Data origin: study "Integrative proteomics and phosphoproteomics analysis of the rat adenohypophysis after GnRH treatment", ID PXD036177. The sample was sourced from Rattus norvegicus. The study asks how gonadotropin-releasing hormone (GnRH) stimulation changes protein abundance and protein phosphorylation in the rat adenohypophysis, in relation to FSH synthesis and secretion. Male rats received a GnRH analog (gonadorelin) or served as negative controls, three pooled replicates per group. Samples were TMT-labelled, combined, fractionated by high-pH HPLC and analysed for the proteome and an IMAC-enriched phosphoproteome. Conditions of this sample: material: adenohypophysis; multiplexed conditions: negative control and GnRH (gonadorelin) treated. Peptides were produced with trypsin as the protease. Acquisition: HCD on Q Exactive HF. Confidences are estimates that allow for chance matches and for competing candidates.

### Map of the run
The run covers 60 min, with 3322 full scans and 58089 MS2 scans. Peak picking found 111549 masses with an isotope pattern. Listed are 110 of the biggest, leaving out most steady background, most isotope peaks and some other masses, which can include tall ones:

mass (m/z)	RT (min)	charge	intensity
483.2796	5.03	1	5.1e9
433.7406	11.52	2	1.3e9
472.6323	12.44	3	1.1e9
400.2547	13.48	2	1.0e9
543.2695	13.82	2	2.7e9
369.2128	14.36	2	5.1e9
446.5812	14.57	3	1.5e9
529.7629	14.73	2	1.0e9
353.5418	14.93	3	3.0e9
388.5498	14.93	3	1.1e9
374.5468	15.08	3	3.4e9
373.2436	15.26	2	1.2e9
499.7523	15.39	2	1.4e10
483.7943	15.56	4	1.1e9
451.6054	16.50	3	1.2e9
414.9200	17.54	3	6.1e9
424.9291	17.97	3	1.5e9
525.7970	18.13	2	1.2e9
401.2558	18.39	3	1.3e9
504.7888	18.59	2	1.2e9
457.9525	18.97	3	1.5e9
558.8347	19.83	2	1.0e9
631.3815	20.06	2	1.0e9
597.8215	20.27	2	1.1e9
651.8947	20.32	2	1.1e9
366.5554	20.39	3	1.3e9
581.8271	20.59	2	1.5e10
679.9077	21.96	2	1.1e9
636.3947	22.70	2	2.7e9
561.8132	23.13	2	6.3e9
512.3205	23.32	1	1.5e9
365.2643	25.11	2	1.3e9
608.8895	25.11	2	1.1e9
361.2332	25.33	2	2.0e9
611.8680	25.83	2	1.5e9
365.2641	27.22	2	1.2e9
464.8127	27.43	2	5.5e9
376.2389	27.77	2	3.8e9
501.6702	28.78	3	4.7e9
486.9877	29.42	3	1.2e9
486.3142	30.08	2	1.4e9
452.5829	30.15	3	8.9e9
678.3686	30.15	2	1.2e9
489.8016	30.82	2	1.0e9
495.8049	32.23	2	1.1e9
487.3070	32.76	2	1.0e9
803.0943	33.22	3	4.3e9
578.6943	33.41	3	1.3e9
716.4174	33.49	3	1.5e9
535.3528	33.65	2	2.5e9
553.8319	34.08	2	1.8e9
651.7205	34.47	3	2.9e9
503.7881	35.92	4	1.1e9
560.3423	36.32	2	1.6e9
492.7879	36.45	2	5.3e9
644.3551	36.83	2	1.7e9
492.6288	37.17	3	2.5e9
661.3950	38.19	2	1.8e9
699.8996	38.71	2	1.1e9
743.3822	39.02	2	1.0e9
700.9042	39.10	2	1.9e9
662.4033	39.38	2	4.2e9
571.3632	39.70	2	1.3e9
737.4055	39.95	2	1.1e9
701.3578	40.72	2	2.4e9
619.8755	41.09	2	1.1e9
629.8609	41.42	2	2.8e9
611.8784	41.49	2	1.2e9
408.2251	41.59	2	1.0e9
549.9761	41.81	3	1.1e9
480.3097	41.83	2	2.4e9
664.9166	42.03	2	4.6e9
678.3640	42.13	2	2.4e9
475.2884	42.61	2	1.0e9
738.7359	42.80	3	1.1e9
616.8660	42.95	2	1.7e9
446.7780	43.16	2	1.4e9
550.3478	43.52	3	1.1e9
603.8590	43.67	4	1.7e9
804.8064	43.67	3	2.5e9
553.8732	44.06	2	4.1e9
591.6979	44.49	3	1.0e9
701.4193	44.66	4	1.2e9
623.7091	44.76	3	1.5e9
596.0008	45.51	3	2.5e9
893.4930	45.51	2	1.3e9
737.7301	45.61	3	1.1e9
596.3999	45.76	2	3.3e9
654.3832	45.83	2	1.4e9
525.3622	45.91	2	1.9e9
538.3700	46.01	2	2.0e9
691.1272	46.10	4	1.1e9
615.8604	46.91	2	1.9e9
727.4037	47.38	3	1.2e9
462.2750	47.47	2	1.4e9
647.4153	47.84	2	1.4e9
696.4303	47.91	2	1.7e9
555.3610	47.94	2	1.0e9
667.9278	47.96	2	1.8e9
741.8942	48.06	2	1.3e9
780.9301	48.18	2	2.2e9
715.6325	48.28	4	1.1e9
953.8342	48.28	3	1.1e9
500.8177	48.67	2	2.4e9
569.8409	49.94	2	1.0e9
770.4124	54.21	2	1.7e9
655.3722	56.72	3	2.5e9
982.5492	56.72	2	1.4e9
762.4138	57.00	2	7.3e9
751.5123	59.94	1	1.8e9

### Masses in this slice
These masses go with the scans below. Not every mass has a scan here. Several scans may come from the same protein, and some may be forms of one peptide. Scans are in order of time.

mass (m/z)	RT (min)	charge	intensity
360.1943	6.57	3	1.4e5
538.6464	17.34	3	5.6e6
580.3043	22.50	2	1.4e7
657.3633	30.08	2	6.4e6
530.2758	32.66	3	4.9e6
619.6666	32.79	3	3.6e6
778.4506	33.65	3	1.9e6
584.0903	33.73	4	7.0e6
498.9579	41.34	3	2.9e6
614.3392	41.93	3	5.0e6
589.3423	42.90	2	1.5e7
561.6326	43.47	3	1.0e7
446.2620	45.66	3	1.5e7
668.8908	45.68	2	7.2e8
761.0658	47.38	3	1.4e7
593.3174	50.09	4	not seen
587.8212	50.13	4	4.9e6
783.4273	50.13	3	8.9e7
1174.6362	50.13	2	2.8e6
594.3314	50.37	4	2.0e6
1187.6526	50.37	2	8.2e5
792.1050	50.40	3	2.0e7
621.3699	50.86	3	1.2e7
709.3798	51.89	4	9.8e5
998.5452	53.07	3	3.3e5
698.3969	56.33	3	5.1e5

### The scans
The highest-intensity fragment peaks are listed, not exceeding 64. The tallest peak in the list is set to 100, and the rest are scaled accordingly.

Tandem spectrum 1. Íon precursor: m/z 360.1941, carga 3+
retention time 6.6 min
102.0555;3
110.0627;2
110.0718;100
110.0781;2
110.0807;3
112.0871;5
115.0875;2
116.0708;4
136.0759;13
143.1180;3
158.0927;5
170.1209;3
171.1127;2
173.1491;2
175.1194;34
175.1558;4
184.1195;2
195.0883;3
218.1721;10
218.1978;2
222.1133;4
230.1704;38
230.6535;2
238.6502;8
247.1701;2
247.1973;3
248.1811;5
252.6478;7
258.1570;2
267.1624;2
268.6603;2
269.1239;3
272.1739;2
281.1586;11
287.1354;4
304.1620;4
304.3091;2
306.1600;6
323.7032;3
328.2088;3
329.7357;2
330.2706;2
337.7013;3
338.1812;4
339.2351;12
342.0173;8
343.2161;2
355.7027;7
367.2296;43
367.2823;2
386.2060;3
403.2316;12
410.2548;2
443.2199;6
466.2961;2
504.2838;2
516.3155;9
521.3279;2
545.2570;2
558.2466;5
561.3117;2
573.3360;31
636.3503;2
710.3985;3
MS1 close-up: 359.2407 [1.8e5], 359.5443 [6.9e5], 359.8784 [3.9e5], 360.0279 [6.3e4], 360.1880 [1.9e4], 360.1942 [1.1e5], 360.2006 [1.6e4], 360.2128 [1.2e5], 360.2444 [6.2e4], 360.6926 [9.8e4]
First choice: unidentified

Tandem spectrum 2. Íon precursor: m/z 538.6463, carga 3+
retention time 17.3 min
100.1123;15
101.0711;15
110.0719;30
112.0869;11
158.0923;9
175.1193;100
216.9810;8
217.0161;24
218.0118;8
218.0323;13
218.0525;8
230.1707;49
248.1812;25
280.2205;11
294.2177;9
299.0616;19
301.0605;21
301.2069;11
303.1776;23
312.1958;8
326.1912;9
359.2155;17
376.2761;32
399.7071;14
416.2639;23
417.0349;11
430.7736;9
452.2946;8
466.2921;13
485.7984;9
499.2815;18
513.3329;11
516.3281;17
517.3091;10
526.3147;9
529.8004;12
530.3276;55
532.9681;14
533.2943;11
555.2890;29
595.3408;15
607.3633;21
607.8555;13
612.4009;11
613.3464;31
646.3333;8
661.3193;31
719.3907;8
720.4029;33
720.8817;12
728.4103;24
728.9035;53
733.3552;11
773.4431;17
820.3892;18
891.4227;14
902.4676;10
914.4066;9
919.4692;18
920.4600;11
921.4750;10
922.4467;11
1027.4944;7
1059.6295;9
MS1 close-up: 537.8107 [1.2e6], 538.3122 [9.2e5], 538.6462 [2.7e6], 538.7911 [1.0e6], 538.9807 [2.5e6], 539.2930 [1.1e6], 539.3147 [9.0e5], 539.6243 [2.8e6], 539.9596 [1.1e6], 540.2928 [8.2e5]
First choice: (tmt)-K(tmt)IC(cam)AQPGPER (99%)
From: Surfeit 6 (Surf6, Q5BJZ4)
Annotated peaks: 101.0711: imm. Q, 112.0869: imm. R-NH3, 158.0923: y1-NH3, 175.1193: y1, 230.1707: tag ion, 294.2177: b1^2+, 430.7736: b3^2+, 466.2921: b4^2+, 530.3276: b5^2+, 532.9681: prec-NH3^3+, 555.2890: y5, 607.3633: b7^2+, 720.4029: b9^2+, 914.4066: y8, 1027.4944: y9, 1059.6295: b5

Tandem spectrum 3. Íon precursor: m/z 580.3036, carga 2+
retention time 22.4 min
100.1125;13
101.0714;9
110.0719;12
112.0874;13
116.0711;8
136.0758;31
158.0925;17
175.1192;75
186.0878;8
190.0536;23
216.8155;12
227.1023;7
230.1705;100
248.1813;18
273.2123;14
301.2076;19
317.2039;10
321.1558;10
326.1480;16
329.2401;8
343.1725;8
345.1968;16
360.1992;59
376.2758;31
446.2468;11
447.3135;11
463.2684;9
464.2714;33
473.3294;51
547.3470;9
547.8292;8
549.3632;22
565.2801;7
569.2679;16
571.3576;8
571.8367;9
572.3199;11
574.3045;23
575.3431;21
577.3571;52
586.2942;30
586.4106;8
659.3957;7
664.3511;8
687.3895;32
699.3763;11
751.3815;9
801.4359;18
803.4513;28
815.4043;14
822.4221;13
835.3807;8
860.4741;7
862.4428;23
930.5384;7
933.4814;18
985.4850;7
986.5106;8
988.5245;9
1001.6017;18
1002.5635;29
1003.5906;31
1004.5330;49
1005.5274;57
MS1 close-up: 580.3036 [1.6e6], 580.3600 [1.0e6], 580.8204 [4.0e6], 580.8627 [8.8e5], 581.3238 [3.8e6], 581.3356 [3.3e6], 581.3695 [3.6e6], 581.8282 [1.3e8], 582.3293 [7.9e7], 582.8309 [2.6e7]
First choice: (tmt)-DYGVSAYR (99%)
From: Solute carrier family 15 member 2 (Slc15a2, Q63424)
Annotated peaks: 112.0874: imm. R-NH3, 136.0758: imm. Y, 158.0925: y1-NH3, 175.1192: y1, 230.1705: tag ion, 317.2039: a1, 321.1558: y2-NH3, 345.1968: b1, 565.2801: b3, 664.3511: b4, 751.3815: b5, 815.4043: y7, 822.4221: b6, 985.4850: b7

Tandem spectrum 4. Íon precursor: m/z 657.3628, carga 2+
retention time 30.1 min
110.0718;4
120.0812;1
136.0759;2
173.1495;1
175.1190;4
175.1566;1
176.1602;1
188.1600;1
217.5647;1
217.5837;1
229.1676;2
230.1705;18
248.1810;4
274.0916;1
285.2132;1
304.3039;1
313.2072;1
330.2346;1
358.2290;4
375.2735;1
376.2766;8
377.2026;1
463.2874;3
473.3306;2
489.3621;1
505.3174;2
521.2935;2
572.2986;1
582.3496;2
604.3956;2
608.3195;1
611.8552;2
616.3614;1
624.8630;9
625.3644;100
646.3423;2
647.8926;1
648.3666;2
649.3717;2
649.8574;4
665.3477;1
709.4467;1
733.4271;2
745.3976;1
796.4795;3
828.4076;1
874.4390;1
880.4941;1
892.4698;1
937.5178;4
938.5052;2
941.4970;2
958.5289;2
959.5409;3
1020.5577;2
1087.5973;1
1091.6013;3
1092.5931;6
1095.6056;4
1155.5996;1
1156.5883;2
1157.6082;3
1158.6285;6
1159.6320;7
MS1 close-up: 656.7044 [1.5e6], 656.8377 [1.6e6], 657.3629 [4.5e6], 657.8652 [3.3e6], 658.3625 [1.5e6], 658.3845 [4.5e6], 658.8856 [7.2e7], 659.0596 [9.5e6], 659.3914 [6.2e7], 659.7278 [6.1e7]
First choice: (tmt)-M(ox)GFEVEK(tmt) (90%)
From: Ataxin-10 (Atxn10, Q9ER24)
Annotated peaks: 120.0812: imm. F, 230.1705: tag ion, 376.2766: y1, 377.2026: b1, 505.3174: y2, 604.3956: y3, 625.3644: prec-CH4SO^2+, 646.3423: b4-CH4SO, 733.4271: y4, 880.4941: y5, 937.5178: y6

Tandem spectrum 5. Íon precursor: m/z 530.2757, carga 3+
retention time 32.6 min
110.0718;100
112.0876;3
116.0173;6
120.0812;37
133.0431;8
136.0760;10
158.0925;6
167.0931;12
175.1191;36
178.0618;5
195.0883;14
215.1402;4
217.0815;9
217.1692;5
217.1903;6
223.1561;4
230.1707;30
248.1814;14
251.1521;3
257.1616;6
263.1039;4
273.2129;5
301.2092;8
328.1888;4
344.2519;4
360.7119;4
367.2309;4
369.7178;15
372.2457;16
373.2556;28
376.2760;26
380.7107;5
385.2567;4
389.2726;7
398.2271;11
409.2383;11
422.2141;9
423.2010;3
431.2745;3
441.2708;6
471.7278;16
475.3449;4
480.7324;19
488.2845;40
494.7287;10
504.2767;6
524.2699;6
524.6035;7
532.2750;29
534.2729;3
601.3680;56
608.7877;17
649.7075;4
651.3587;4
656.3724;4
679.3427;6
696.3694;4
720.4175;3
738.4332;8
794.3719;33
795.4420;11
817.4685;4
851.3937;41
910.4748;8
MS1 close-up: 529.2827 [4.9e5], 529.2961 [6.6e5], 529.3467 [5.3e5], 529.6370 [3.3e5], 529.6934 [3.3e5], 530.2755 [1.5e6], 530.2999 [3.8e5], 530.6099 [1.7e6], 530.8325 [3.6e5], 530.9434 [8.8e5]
First choice: (tmt)-AAC(cam)FDGHLDVVR (99%)
From: Protein fem-1 homolog A (Fem1a, Q4V890)
Annotated peaks: 110.0718: imm. H, 112.0876: imm. R-NH3, 120.0812: imm. F, 133.0431: imm. C(cam), 158.0925: y1-NH3, 167.0931: int(GH-CO), 175.1191: y1, 195.0883: int(GH), 223.1561: int(HL-CO), 230.1707: tag ion, 251.1521: int(HL), 257.1616: y2-NH3, 263.1039: int(FD), 273.2129: a1, 301.2092: b1, 328.1888: int(LDV), 344.2519: a2, 360.7119: y6-H2O^2+, 369.7178: y6^2+, 372.2457: b2, 373.2556: y3, 398.2271: y7^2+, 423.2010: int(DGHL), 488.2845: y4, 494.7287: b7^2+, 504.2767: a3, 524.2699: prec-H2O^3+, 524.6035: prec-NH3^3+, 532.2750: b3, 601.3680: y5, 608.7877: b9^2+, 679.3427: b4, 720.4175: y6-H2O, 738.4332: y6, 794.3719: b5, 795.4420: y7, 851.3937: b6, 910.4748: y8

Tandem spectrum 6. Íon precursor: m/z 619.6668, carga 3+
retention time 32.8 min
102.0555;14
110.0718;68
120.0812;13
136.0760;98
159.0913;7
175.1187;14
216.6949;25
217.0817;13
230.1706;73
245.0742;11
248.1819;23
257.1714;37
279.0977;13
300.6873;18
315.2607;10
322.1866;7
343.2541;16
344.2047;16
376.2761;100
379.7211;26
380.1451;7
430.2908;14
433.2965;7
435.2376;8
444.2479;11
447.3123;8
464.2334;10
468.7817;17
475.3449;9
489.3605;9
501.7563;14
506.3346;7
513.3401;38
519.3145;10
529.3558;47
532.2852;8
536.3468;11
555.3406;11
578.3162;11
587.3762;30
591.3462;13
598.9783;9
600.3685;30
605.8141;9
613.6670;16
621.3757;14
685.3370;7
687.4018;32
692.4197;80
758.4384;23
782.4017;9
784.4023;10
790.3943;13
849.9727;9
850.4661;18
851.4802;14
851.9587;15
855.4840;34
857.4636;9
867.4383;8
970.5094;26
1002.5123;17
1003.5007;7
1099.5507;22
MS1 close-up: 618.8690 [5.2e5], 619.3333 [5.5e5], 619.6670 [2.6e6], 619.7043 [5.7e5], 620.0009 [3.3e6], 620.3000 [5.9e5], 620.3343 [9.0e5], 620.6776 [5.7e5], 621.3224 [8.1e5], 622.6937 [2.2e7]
First choice: (tmt)-ISVYYN(deam)EASSHK(tmt) (99%)
From: Tubulin beta-3 chain (Tubb3, Q4QRB4)
Annotated peaks: 102.0555: imm. E, 110.0718: imm. H, 136.0760: imm. Y, 230.1706: tag ion, 257.1714: y2^2+, 279.0977: int(YN(deam)), 300.6873: y3^2+, 315.2607: a1, 343.2541: b1, 344.2047: y4^2+, 376.2761: y1, 379.7211: y5^2+, 430.2908: b2, 435.2376: y6-H2O^2+, 444.2479: y6^2+, 501.7563: y7^2+, 513.3401: y2, 529.3558: b3, 600.3685: y3, 613.6670: prec-H2O^3+, 687.4018: y4, 692.4197: b4, 758.4384: y5, 855.4840: b5, 970.5094: b6, 1002.5123: y7, 1099.5507: b7

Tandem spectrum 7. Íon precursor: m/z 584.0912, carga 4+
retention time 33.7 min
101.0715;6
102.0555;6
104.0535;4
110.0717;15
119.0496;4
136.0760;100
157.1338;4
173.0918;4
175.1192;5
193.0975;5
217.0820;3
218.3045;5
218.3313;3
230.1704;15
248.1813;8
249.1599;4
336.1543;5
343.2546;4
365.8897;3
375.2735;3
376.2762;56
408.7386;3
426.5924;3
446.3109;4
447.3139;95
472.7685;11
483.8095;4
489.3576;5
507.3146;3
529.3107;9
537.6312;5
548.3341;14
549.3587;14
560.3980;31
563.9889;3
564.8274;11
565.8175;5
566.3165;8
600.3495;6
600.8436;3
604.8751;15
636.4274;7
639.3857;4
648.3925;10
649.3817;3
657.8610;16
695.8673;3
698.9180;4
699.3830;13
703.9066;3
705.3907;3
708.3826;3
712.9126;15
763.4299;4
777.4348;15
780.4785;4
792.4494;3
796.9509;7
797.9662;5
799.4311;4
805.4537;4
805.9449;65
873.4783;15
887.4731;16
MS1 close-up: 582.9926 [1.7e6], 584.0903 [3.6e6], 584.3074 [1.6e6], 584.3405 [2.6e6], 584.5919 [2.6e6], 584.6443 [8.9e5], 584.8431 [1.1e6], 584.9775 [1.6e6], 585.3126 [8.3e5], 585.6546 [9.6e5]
First choice: (tmt)-LHK(tmt)EELSEEGYLAK(tmt) (99%)
From: DNA (cytosine-5)-methyltransferase 1 (Dnmt1, Q9Z330)
Annotated peaks: 102.0555: imm. E, 110.0717: imm. H, 136.0760: imm. Y, 217.0820: int(SE), 230.1704: tag ion, 343.2546: b1, 365.8897: b5^3+, 376.2762: y1, 447.3139: y2, 483.8095: b4^2+, 537.6312: b10^3+, 548.3341: b5^2+, 560.3980: y3, 604.8751: b6^2+, 639.3857: b7-H2O^2+, 648.3925: b7^2+, 703.9066: b8-H2O^2+, 712.9126: b8^2+, 777.4348: b9^2+, 780.4785: y5, 805.9449: b10^2+, 887.4731: b11^2+

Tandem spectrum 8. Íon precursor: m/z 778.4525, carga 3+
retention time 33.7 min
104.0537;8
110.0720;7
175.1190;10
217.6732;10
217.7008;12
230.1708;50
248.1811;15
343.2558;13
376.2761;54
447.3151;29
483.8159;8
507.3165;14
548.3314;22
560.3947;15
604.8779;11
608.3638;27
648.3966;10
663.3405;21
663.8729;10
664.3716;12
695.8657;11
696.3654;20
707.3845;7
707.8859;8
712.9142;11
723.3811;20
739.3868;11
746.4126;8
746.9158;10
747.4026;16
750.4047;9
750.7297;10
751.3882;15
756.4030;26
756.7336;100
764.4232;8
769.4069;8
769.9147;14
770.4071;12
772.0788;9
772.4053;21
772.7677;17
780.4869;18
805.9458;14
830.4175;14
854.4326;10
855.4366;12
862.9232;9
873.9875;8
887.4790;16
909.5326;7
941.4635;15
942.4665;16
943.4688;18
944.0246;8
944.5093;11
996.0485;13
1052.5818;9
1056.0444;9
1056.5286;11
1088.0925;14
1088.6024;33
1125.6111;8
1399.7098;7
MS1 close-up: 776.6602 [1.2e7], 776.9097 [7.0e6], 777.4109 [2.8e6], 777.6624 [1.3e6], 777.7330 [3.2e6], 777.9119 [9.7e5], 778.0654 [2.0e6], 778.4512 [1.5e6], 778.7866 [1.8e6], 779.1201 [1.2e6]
The same neutral mass as scan 7, at another charge and at about the same time. Shared peaks include that scan's b7^2+, b8^2+, b10^2+, b11^2+, y1, y2, y3 and y5.
First choice: (tmt)-LHK(tmt)EELSEEGYLAK(tmt) (99%)
From: DNA (cytosine-5)-methyltransferase 1 (Dnmt1, Q9Z330)
Annotated peaks: 110.0720: imm. H, 230.1708: tag ion, 343.2558: b1, 376.2761: y1, 447.3151: y2, 483.8159: b4^2+, 548.3314: b5^2+, 560.3947: y3, 604.8779: b6^2+, 648.3966: b7^2+, 664.3716: y13^3+, 712.9142: b8^2+, 772.7677: prec-NH3^3+, 780.4869: y5, 805.9458: b10^2+, 887.4790: b11^2+, 909.5326: y6, 944.0246: b12^2+, 996.0485: y13^2+, 1125.6111: y8

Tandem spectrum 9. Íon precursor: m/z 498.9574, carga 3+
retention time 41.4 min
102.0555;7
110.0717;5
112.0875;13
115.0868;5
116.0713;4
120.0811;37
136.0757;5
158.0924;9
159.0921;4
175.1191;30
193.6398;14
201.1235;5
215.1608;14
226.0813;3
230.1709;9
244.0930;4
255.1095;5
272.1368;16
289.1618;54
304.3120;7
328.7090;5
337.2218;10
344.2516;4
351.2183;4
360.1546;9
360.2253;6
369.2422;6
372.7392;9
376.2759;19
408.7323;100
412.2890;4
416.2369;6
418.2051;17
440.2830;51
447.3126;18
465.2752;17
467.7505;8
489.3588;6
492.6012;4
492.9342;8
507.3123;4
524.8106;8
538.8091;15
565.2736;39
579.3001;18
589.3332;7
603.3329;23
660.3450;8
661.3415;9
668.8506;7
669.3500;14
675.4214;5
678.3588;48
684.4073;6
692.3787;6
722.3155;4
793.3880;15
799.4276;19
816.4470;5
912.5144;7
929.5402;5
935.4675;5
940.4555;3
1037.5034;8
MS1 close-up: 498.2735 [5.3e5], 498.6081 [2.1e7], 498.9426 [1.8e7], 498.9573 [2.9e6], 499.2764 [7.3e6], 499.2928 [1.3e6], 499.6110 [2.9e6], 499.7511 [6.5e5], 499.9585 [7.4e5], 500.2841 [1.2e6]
First choice: (tmt)-DAYLQDLAK(tmt) (90%)
From: Surfeit 6 (Surf6, Q5BJZ4)
Annotated peaks: 136.0757: imm. Y, 230.1709: tag ion, 376.2759: y1, 416.2369: b2, 447.3126: y2, 579.3001: b3, 675.4214: y4, 692.3787: b4, 935.4675: b6
Probable co-eluting peptide: (tmt)-RAPFDLFENR (3+, m/z 498.61): 175.1191: y1, 289.1618: y2, 418.2051: y3, 565.2736: y4, 678.3588: y5, 793.3880: y6, 929.5402: b6, 940.4555: y7, 1037.5034: y8

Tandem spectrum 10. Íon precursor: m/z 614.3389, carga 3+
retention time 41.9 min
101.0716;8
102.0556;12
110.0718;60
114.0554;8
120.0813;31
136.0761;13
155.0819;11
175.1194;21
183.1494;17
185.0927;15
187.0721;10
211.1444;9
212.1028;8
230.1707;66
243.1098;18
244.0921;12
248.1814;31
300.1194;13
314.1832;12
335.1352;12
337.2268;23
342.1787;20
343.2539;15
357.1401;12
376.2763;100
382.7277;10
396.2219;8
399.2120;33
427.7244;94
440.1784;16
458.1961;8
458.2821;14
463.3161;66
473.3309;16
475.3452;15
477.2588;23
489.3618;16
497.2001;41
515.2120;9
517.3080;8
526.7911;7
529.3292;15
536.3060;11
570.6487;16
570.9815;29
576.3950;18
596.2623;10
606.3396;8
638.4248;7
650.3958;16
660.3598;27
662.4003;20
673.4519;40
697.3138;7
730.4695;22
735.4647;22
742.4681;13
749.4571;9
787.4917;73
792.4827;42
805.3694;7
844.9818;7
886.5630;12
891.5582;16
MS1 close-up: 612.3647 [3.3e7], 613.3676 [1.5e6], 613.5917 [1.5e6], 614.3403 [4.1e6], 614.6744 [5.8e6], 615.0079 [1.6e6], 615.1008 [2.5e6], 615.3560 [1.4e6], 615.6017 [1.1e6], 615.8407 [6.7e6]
First choice: (ac)-AADGTGVVGGGAVGGPLSK(tmt) (99%)
From: Choline/ethanolamine kinase (Chkb, O54783)
Annotated peaks: 114.0554: b1, 185.0927: b2, 212.1028: int(GGP), 230.1707: tag ion, 243.1098: int(GGGA), 244.0921: int(ADG), 300.1194: b3, 337.2268: y4^2+, 357.1401: b4, 376.2763: y1, 440.1784: b5-H2O, 458.1961: b5, 463.3161: y2, 497.2001: b6-H2O, 515.2120: b6, 576.3950: y3, 596.2623: b7-H2O, 673.4519: y4, 730.4695: y5, 787.4917: y6, 886.5630: y7

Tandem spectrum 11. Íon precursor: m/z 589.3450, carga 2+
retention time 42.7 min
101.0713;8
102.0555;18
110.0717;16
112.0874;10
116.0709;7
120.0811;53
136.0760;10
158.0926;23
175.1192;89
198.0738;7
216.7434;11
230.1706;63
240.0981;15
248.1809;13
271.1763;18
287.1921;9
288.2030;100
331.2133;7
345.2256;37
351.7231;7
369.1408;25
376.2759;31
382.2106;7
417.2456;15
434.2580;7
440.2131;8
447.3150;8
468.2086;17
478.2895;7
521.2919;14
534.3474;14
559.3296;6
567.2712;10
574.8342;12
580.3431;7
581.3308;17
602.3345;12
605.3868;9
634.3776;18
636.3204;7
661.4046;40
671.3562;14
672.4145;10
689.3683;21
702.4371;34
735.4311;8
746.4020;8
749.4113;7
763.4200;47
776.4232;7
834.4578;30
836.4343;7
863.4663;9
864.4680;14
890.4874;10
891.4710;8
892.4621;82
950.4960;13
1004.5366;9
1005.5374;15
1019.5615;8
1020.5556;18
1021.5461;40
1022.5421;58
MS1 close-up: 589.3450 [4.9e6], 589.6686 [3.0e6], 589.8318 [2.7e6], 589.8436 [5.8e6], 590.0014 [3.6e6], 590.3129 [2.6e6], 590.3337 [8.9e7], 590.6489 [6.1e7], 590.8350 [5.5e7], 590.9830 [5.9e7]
First choice: (tmt)-SEILMSLR (95%)
From: HEAT repeat containing 5B (Heatr5b, A0ABK0LGW6)
Annotated peaks: 102.0555: imm. E, 112.0874: imm. R-NH3, 158.0926: y1-NH3, 175.1192: y1, 230.1706: tag ion, 271.1763: y2-NH3, 288.2030: y2, 559.3296: b3, 580.3431: prec-H2O^2+, 602.3345: y5-NH3, 672.4145: b4, 890.4874: b6
Probable co-eluting peptide: (tmt)-GFSLEELR (2+, m/z 590.33): 417.2456: y3, 434.2580: b2, 521.2919: b3, 634.3776: b4, 746.4020: y6, 763.4200: b5, 892.4621: b6

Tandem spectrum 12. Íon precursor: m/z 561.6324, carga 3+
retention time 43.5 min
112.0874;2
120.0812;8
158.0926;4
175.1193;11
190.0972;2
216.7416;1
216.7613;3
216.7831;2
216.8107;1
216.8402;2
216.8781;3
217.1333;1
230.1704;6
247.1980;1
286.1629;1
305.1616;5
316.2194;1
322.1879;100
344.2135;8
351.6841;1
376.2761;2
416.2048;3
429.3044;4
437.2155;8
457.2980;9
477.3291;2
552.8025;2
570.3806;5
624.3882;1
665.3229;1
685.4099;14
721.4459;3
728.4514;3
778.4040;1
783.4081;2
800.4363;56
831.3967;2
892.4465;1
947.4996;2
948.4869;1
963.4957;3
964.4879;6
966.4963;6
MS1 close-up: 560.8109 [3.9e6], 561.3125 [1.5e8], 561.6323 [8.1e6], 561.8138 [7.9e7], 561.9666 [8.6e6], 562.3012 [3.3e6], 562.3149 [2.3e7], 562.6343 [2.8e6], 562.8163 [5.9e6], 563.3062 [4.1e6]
First choice: (tmt)-FHGMEMPFTK(tmt) (90%)
From: Choline/ethanolamine kinase (Chkb, O54783)
Annotated peaks: 120.0812: imm. F, 230.1704: tag ion, 286.1629: b3^2+, 351.6841: b4^2+, 376.2761: y1, 416.2048: b5^2+, 477.3291: y2, 624.3882: y3, 721.4459: y4, 831.3967: b5

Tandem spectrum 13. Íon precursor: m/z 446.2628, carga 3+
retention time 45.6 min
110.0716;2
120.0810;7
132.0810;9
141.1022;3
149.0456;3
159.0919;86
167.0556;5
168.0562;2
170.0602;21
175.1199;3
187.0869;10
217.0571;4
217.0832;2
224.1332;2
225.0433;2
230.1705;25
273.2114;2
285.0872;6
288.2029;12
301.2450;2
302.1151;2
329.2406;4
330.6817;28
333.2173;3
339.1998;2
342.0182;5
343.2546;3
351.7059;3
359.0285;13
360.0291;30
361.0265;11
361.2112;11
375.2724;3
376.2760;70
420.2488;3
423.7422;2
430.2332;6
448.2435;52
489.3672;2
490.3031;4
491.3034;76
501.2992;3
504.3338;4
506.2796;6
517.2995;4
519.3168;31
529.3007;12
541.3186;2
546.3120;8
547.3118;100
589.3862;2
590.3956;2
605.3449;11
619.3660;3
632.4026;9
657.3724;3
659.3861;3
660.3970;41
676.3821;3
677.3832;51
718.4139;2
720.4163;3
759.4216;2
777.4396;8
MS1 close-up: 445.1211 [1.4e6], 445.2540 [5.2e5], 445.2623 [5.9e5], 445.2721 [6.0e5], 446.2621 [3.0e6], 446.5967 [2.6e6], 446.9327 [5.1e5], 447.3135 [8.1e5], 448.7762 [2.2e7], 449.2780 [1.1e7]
First choice: (tmt)-MSVIWDK(tmt) (99%)
From: Dihydropyrimidinase-related protein 2 (Dpysl2, P47942) (or a close relative)
Annotated peaks: 159.0919: imm. W, 230.1705: tag ion, 302.1151: int(WD), 330.6817: y3-NH3^2+, 333.2173: a1, 361.2112: b1, 376.2760: y1, 420.2488: a2, 430.2332: b2-H2O, 448.2435: b2, 491.3034: y2, 519.3168: a3, 529.3007: b3-H2O, 547.3118: b3, 632.4026: a4, 660.3970: b4, 677.3832: y3

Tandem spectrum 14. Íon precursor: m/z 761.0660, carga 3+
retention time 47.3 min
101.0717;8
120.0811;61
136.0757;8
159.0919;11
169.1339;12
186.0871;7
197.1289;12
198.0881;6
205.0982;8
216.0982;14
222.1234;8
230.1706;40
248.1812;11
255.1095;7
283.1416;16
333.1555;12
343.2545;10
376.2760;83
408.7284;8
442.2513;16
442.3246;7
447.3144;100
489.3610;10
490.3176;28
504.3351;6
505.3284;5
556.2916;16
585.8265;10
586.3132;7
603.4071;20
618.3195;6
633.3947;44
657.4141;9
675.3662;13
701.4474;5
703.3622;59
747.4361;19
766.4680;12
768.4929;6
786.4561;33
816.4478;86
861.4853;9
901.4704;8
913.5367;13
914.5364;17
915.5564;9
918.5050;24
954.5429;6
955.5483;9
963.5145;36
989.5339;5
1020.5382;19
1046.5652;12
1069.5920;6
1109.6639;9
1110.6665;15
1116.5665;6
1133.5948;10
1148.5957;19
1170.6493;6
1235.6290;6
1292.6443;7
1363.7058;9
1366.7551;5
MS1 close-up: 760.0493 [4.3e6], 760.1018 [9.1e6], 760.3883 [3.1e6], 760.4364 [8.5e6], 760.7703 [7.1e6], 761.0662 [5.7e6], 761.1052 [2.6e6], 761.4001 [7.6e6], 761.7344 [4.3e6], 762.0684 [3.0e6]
First choice: (tmt)-PDNFIFGQSGAGNNWAK(tmt) (99%)
From: Tubulin beta-3 chain (Tubb3, Q4QRB4)
Annotated peaks: 101.0717: imm. Q, 120.0811: imm. F, 159.0919: imm. W, 186.0871: int(GQ), 198.0881: int(QS-H2O), 205.0982: int(FG), 216.0982: int(QS), 230.1706: tag ion, 333.1555: int(FGQ), 376.2760: y1, 442.2513: b2, 447.3144: y2, 556.2916: b3, 633.3947: y3, 675.3662: a4, 703.3622: b4, 747.4361: y4, 816.4478: b5, 861.4853: y5, 901.4704: y6-NH3, 918.5050: y6, 963.5145: b6, 989.5339: y7, 1020.5382: b7, 1046.5652: y8, 1116.5665: y9-NH3, 1133.5948: y9, 1148.5957: b8, 1235.6290: b9, 1292.6443: b10

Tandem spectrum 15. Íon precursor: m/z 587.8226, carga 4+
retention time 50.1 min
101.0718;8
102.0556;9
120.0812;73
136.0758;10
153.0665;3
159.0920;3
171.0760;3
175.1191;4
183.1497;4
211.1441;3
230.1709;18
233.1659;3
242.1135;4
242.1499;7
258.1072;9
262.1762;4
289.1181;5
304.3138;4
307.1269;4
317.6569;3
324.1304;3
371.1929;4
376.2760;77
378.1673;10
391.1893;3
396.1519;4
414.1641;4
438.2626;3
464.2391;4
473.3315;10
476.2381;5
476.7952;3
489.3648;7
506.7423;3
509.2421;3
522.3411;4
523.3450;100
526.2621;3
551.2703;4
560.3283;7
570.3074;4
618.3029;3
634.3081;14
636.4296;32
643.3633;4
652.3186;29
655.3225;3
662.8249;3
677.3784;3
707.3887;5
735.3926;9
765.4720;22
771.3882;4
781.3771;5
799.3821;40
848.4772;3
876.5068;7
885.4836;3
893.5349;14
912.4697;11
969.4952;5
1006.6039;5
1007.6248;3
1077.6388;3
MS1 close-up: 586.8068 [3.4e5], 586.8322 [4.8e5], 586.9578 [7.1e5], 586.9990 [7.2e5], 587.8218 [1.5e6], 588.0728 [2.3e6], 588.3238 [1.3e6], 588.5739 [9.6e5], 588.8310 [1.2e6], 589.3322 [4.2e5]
First choice: (tmt)-M(ox)SSTFIGNSTAIQELFK(tmt) (99%)
From: Tubulin beta-3 chain (Tubb3, Q4QRB4)
Annotated peaks: 101.0718: imm. Q, 102.0556: imm. E, 120.0812: imm. F, 230.1709: tag ion, 242.1499: int(IQ), 258.1072: int(QE), 262.1762: y2^2+, 371.1929: int(IQE), 376.2760: y1, 438.2626: y5-H2O^2+, 464.2391: b2, 523.3450: y2, 551.2703: b3, 634.3081: b4-H2O, 636.4296: y3, 652.3186: b4, 735.3926: b5-CH4SO, 765.4720: y4, 771.3882: a5, 781.3771: b5-H2O, 799.3821: b5, 848.4772: b6-CH4SO, 876.5068: y5-NH3, 893.5349: y5, 912.4697: b6, 969.4952: b7

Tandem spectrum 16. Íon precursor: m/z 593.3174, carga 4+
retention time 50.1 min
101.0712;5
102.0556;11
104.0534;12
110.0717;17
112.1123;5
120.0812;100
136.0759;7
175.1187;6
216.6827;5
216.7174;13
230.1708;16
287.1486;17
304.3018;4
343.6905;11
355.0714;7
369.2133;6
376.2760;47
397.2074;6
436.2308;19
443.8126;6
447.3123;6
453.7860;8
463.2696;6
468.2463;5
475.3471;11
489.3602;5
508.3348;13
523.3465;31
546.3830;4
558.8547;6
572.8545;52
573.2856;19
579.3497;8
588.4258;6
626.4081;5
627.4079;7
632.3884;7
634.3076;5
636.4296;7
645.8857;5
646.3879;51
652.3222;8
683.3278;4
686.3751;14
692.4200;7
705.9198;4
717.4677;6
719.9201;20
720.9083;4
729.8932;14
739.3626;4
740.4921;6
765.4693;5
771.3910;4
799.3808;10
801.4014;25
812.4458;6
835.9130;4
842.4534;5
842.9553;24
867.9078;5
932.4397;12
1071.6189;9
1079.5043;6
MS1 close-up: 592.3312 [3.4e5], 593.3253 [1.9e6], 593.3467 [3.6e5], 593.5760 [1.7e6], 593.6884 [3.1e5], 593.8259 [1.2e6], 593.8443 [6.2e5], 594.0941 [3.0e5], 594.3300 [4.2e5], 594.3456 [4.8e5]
First choice: (tmt)-M(ox)SSTFIGNSTAIQELFK(tmt) with a sodium ion in place of a proton (+21.982 Da) (unlocalised) (40%)
From: Tubulin beta-3 chain (Tubb3, Q4QRB4), if the peptide is right
Annotated peaks: 101.0712: imm. Q, 104.0534: imm. M, 120.0812: imm. F, 230.1708: tag ion, 376.2760: y1, 523.3465: y2, 634.3076: b4-H2O, 636.4296: y3, 652.3222: b4, 729.8932: y11^2+, 771.3910: a5, 799.3808: b5

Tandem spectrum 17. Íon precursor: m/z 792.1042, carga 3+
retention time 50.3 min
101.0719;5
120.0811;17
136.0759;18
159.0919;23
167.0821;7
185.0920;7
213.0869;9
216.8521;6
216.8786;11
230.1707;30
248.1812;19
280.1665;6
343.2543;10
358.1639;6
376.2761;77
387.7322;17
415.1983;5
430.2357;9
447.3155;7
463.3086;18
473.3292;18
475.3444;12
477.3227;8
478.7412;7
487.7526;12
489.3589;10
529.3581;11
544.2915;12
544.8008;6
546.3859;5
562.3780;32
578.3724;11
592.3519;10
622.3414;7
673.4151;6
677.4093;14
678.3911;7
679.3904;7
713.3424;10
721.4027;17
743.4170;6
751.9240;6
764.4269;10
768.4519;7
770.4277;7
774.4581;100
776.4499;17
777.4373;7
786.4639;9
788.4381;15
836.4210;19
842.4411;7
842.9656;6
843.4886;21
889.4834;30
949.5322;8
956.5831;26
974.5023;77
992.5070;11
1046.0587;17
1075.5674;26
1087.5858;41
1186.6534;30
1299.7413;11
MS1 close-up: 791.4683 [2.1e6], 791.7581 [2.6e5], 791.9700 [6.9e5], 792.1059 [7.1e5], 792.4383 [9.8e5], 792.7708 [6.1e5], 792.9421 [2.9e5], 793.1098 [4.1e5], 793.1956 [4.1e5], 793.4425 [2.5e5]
First choice: (tmt)-ISVGSDADLVIWDPDSVK(tmt) (99%)
From: Dihydropyrimidinase-related protein 2 (Dpysl2, P47942)
Annotated peaks: 159.0919: imm. W, 185.0920: int(DP-CO), 213.0869: int(DP), 230.1707: tag ion, 343.2543: b1, 376.2761: y1, 387.7322: y5^2+, 415.1983: int(IWD), 475.3444: y2, 529.3581: b3, 562.3780: y3, 673.4151: b5, 677.4093: y4, 770.4277: b6-H2O, 774.4581: y5, 788.4381: b6, 842.4411: y13-H2O^2+, 889.4834: y6, 974.5023: b8, 1075.5674: y7, 1087.5858: b9, 1186.6534: b10, 1299.7413: b11

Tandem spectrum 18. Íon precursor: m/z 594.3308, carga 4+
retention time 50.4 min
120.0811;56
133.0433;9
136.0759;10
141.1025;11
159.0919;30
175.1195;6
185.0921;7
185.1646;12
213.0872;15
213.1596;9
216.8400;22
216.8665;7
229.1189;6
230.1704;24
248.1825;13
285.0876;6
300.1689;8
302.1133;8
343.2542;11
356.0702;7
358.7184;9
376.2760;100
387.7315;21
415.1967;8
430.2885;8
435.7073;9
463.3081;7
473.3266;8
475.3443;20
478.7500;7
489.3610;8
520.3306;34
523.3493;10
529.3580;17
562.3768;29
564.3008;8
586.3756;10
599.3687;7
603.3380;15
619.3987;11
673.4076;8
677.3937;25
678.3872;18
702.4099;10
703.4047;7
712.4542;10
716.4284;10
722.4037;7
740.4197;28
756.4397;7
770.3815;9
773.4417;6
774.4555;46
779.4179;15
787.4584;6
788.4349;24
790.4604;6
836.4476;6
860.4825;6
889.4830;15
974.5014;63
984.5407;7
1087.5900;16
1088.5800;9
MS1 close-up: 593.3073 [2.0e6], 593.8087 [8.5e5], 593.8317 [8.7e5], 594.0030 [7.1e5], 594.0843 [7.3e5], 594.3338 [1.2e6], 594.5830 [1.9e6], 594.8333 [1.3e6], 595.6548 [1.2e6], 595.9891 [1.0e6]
The same neutral mass as scan 17, at another charge and at about the same time. The peaks in common include that scan's b8, b9, y1, y2, y3, y5, y5^2+ and y6.
First choice: (tmt)-ISVGSDADLVIWDPDSVK(tmt) (99%)
From: Dihydropyrimidinase-related protein 2 (Dpysl2, P47942)
Annotated peaks: 159.0919: imm. W, 185.0921: int(DP-CO), 185.1646: int(LV-CO), 213.0872: int(DP), 213.1596: int(LV), 229.1189: int(DL), 230.1704: tag ion, 300.1689: int(IW), 302.1133: int(WD), 343.2542: b1, 376.2760: y1, 387.7315: y5^2+, 415.1967: int(IWD), 430.2885: b2, 475.3443: y2, 529.3580: b3, 562.3768: y3, 586.3756: b4, 673.4076: b5, 756.4397: y5-H2O, 774.4555: y5, 788.4349: b6, 889.4830: y6, 974.5014: b8, 1087.5900: b9

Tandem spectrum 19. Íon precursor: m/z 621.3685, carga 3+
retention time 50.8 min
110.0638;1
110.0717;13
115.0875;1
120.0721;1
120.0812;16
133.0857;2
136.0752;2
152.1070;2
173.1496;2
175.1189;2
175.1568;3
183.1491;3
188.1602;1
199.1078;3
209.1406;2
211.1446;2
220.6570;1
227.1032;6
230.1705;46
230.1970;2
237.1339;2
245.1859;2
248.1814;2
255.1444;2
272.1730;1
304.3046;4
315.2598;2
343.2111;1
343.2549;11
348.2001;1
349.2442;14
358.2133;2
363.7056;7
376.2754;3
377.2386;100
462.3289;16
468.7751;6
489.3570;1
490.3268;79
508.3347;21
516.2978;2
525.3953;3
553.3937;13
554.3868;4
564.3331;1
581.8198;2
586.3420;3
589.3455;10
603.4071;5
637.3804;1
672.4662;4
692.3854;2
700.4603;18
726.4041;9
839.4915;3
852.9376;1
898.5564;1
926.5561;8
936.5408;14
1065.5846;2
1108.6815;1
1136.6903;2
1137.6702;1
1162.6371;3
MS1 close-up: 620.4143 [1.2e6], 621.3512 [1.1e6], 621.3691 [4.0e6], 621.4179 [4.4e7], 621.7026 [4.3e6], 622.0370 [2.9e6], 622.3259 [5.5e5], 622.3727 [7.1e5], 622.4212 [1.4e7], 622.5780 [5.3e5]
First choice: (tmt)-LPLFPEPLHVFAPR (99%)
From: DNA (cytosine-5)-methyltransferase 1 (Dnmt1, Q9Z330)
Annotated peaks: 110.0717: imm. H, 120.0812: imm. F, 175.1189: y1, 230.1705: tag ion, 255.1444: y2-NH3, 272.1730: y2, 315.2598: a1, 343.2111: y3, 343.2549: b1, 358.2133: int(PLF), 363.7056: y6^2+, 468.7751: y8^2+, 525.3953: a3, 553.3937: b3, 581.8198: y10^2+, 589.3455: y5, 637.3804: b9^2+, 672.4662: a4, 700.4603: b4, 726.4041: y6, 839.4915: y7, 898.5564: a6, 926.5561: b6, 936.5408: y8, 1065.5846: y9, 1136.6903: b8, 1162.6371: y10

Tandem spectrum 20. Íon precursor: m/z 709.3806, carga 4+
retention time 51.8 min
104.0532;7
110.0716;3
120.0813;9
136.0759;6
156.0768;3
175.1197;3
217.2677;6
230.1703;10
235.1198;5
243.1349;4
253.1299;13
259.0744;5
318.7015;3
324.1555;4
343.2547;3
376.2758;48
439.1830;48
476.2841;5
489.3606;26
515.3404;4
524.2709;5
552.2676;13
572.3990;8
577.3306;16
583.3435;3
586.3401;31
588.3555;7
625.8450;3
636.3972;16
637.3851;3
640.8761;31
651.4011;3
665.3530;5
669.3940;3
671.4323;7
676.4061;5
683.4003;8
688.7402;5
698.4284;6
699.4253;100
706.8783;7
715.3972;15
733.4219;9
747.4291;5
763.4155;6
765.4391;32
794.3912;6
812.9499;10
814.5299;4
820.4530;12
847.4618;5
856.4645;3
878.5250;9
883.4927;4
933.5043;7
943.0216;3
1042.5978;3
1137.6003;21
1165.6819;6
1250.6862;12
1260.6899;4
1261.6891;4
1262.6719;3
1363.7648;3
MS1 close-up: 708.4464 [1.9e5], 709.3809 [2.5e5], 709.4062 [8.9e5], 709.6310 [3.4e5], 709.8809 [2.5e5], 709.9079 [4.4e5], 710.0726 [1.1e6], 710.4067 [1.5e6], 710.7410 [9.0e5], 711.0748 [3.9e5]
First choice: (tmt)-LATPTYGDLNHLVSATMSGVTTSLR (99%)
From: Tubulin beta-3 chain (Tubb3, Q4QRB4)
Annotated peaks: 104.0532: imm. M, 110.0716: imm. H, 136.0759: imm. Y, 175.1197: y1, 230.1703: tag ion, 343.2547: b1, 476.2841: y4, 515.3404: b3, 577.3306: y5, 676.4061: y6, 706.8783: b11^2+, 733.4219: y7, 763.4155: b12^2+, 812.9499: b13^2+, 820.4530: y8, 847.4618: b14-H2O^2+, 856.4645: b14^2+, 933.5043: b16-H2O^2+

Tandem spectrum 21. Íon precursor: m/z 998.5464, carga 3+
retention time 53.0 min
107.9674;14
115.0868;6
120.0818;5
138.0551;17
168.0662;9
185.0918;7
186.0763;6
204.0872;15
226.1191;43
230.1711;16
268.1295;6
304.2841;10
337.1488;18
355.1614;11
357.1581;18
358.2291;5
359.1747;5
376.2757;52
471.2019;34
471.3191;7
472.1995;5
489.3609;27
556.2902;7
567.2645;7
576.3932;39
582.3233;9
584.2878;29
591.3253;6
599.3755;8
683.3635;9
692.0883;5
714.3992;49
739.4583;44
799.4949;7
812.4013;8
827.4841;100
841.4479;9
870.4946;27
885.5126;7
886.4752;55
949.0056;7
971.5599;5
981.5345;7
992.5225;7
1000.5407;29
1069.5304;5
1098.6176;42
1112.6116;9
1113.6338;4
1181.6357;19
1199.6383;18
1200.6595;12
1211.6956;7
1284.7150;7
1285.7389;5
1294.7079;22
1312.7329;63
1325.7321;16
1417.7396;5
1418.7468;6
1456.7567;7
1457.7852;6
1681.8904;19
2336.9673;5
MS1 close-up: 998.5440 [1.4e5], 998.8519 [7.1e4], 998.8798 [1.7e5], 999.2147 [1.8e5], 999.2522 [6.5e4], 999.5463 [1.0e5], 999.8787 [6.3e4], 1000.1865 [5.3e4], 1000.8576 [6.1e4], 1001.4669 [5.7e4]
First choice: (tmt)-QIQDLPSTSLPQMNLVEMYSLK(tmt) (99%)
From: Choline/ethanolamine kinase (Chkb, O54783)
Annotated peaks: 185.0918: int(PS), 226.1191: int(PQ), 230.1711: tag ion, 357.1581: int(PQM), 358.2291: b1, 359.1747: int(MNL), 376.2757: y1, 471.2019: int(PQMN), 471.3191: b2, 489.3609: y2, 576.3932: y3, 584.2878: int(PQMNL), 599.3755: b3, 714.3992: b4, 739.4583: y4, 827.4841: b5, 841.4479: y12^2+, 870.4946: y5, 981.5345: y6-H2O, 1098.6176: y7, 1112.6116: b8, 1181.6357: b9-H2O, 1199.6383: b9, 1211.6956: y8, 1294.7079: b10-H2O, 1312.7329: b10, 1325.7321: y9, 1456.7567: y10, 1681.8904: y12

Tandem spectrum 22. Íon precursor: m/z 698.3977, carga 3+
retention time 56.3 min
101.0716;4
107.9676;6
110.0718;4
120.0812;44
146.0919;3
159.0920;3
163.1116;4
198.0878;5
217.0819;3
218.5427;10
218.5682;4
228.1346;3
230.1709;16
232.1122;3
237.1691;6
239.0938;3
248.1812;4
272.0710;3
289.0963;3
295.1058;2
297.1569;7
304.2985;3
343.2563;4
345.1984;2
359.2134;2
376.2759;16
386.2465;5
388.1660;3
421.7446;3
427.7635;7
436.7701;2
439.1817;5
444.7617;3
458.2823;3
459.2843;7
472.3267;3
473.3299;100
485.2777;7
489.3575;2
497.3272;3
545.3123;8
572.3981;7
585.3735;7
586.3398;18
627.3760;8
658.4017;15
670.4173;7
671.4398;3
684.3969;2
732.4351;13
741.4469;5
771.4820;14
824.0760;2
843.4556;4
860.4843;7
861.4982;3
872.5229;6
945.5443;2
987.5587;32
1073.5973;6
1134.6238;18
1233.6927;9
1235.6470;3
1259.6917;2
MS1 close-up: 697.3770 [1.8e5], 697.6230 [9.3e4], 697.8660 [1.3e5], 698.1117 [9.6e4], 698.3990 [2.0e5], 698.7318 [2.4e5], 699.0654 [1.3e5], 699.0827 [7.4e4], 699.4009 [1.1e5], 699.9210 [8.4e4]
First choice: (tmt)-LSDLLTDFVQC(cam)VPK(tmt) (99%)
From: ubiquitinyl hydrolase 1 (Usp38, D3Z8K5)
Annotated peaks: 101.0716: imm. Q, 120.0812: imm. F, 217.0819: int(TD), 228.1346: int(VQ), 230.1709: tag ion, 237.1691: y2^2+, 289.0963: int(QC(cam)), 343.2563: b1, 376.2759: y1, 388.1660: int(VQC(cam)), 473.3299: y2, 545.3123: b3, 572.3981: y3, 658.4017: b4, 732.4351: y4, 771.4820: b5, 843.4556: y5-NH3, 860.4843: y5, 872.5229: b6, 987.5587: b7, 1134.6238: b8, 1233.6927: b9

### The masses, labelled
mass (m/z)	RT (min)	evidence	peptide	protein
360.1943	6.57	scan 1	not assigned	-
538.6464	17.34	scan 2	(tmt)-K(tmt)IC(cam)AQPGPER	Surf6
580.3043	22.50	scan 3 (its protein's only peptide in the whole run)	(tmt)-DYGVSAYR	Slc15a2 (rests on one peptide)
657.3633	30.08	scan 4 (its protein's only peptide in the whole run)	(tmt)-M(ox)GFEVEK(tmt)	Atxn10 (rests on one peptide)
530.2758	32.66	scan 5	(tmt)-AAC(cam)FDGHLDVVR	Fem1a
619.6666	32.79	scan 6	(tmt)-ISVYYN(deam)EASSHK(tmt)	Tubb3
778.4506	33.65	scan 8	(tmt)-LHK(tmt)EELSEEGYLAK(tmt)	Dnmt1
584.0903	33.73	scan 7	(tmt)-LHK(tmt)EELSEEGYLAK(tmt)	Dnmt1
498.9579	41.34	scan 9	(tmt)-DAYLQDLAK(tmt)	Surf6
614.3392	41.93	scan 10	(ac)-AADGTGVVGGGAVGGPLSK(tmt)	Chkb
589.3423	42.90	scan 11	(tmt)-SEILMSLR	Heatr5b
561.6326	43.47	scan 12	(tmt)-FHGMEMPFTK(tmt)	Chkb
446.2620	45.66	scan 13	(tmt)-MSVIWDK(tmt)	Dpysl2 (or a close relative)
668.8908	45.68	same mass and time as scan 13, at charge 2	(tmt)-MSVIWDK(tmt)	Dpysl2 (or a close relative)
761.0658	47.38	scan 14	(tmt)-PDNFIFGQSGAGNNWAK(tmt)	Tubb3
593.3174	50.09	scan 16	(tmt)-M(ox)SSTFIGNSTAIQELFK(tmt) + a sodium ion in place of a proton (+21.982 Da) (site open) (only a guess)	Tubb3, if the peptide is right
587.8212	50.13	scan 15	(tmt)-M(ox)SSTFIGNSTAIQELFK(tmt)	Tubb3
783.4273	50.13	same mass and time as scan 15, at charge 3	(tmt)-M(ox)SSTFIGNSTAIQELFK(tmt)	Tubb3
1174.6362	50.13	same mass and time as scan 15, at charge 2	(tmt)-M(ox)SSTFIGNSTAIQELFK(tmt)	Tubb3
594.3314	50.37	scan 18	(tmt)-ISVGSDADLVIWDPDSVK(tmt)	Dpysl2
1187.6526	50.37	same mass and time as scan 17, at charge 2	(tmt)-ISVGSDADLVIWDPDSVK(tmt)	Dpysl2
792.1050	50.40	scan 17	(tmt)-ISVGSDADLVIWDPDSVK(tmt)	Dpysl2
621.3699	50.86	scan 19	(tmt)-LPLFPEPLHVFAPR	Dnmt1
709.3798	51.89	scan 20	(tmt)-LATPTYGDLNHLVSATMSGVTTSLR	Tubb3
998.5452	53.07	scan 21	(tmt)-QIQDLPSTSLPQMNLVEMYSLK(tmt)	Chkb
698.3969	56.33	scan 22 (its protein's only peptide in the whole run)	(tmt)-LSDLLTDFVQC(cam)VPK(tmt)	Usp38 (rests on one peptide)

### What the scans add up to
- Scans 2 and 9: 2 peptides of Surfeit 6 (Surf6, Q5BJZ4). These scans cover residues 8-26 of its 354 residues.
- Scans 6, 14, 15 and 20: 4 peptides of Tubulin beta-3 chain (Tubb3, Q4QRB4). These scans cover residues 47-58, 87-103, 217-241 and 363-379 of its 450 residues. Scan 16 may belong here too.
- Scans 7, 8 and 19: 2 peptides of DNA (cytosine-5)-methyltransferase 1 (Dnmt1, Q9Z330). These scans cover residues 68-81 and 1329-1342 of its 1622 residues.
- Scans 10, 12 and 21: 3 peptides of Choline/ethanolamine kinase (Chkb, O54783). These scans cover residues 2-20, 174-183 and 198-219 of its 394 residues.
- Scans 13, 17 and 18: 2 peptides of Dihydropyrimidinase-related protein 2 (Dpysl2, P47942). These scans cover residues 362-368 and 401-418 of its 572 residues. 1 of the peptides could also come from a close relative.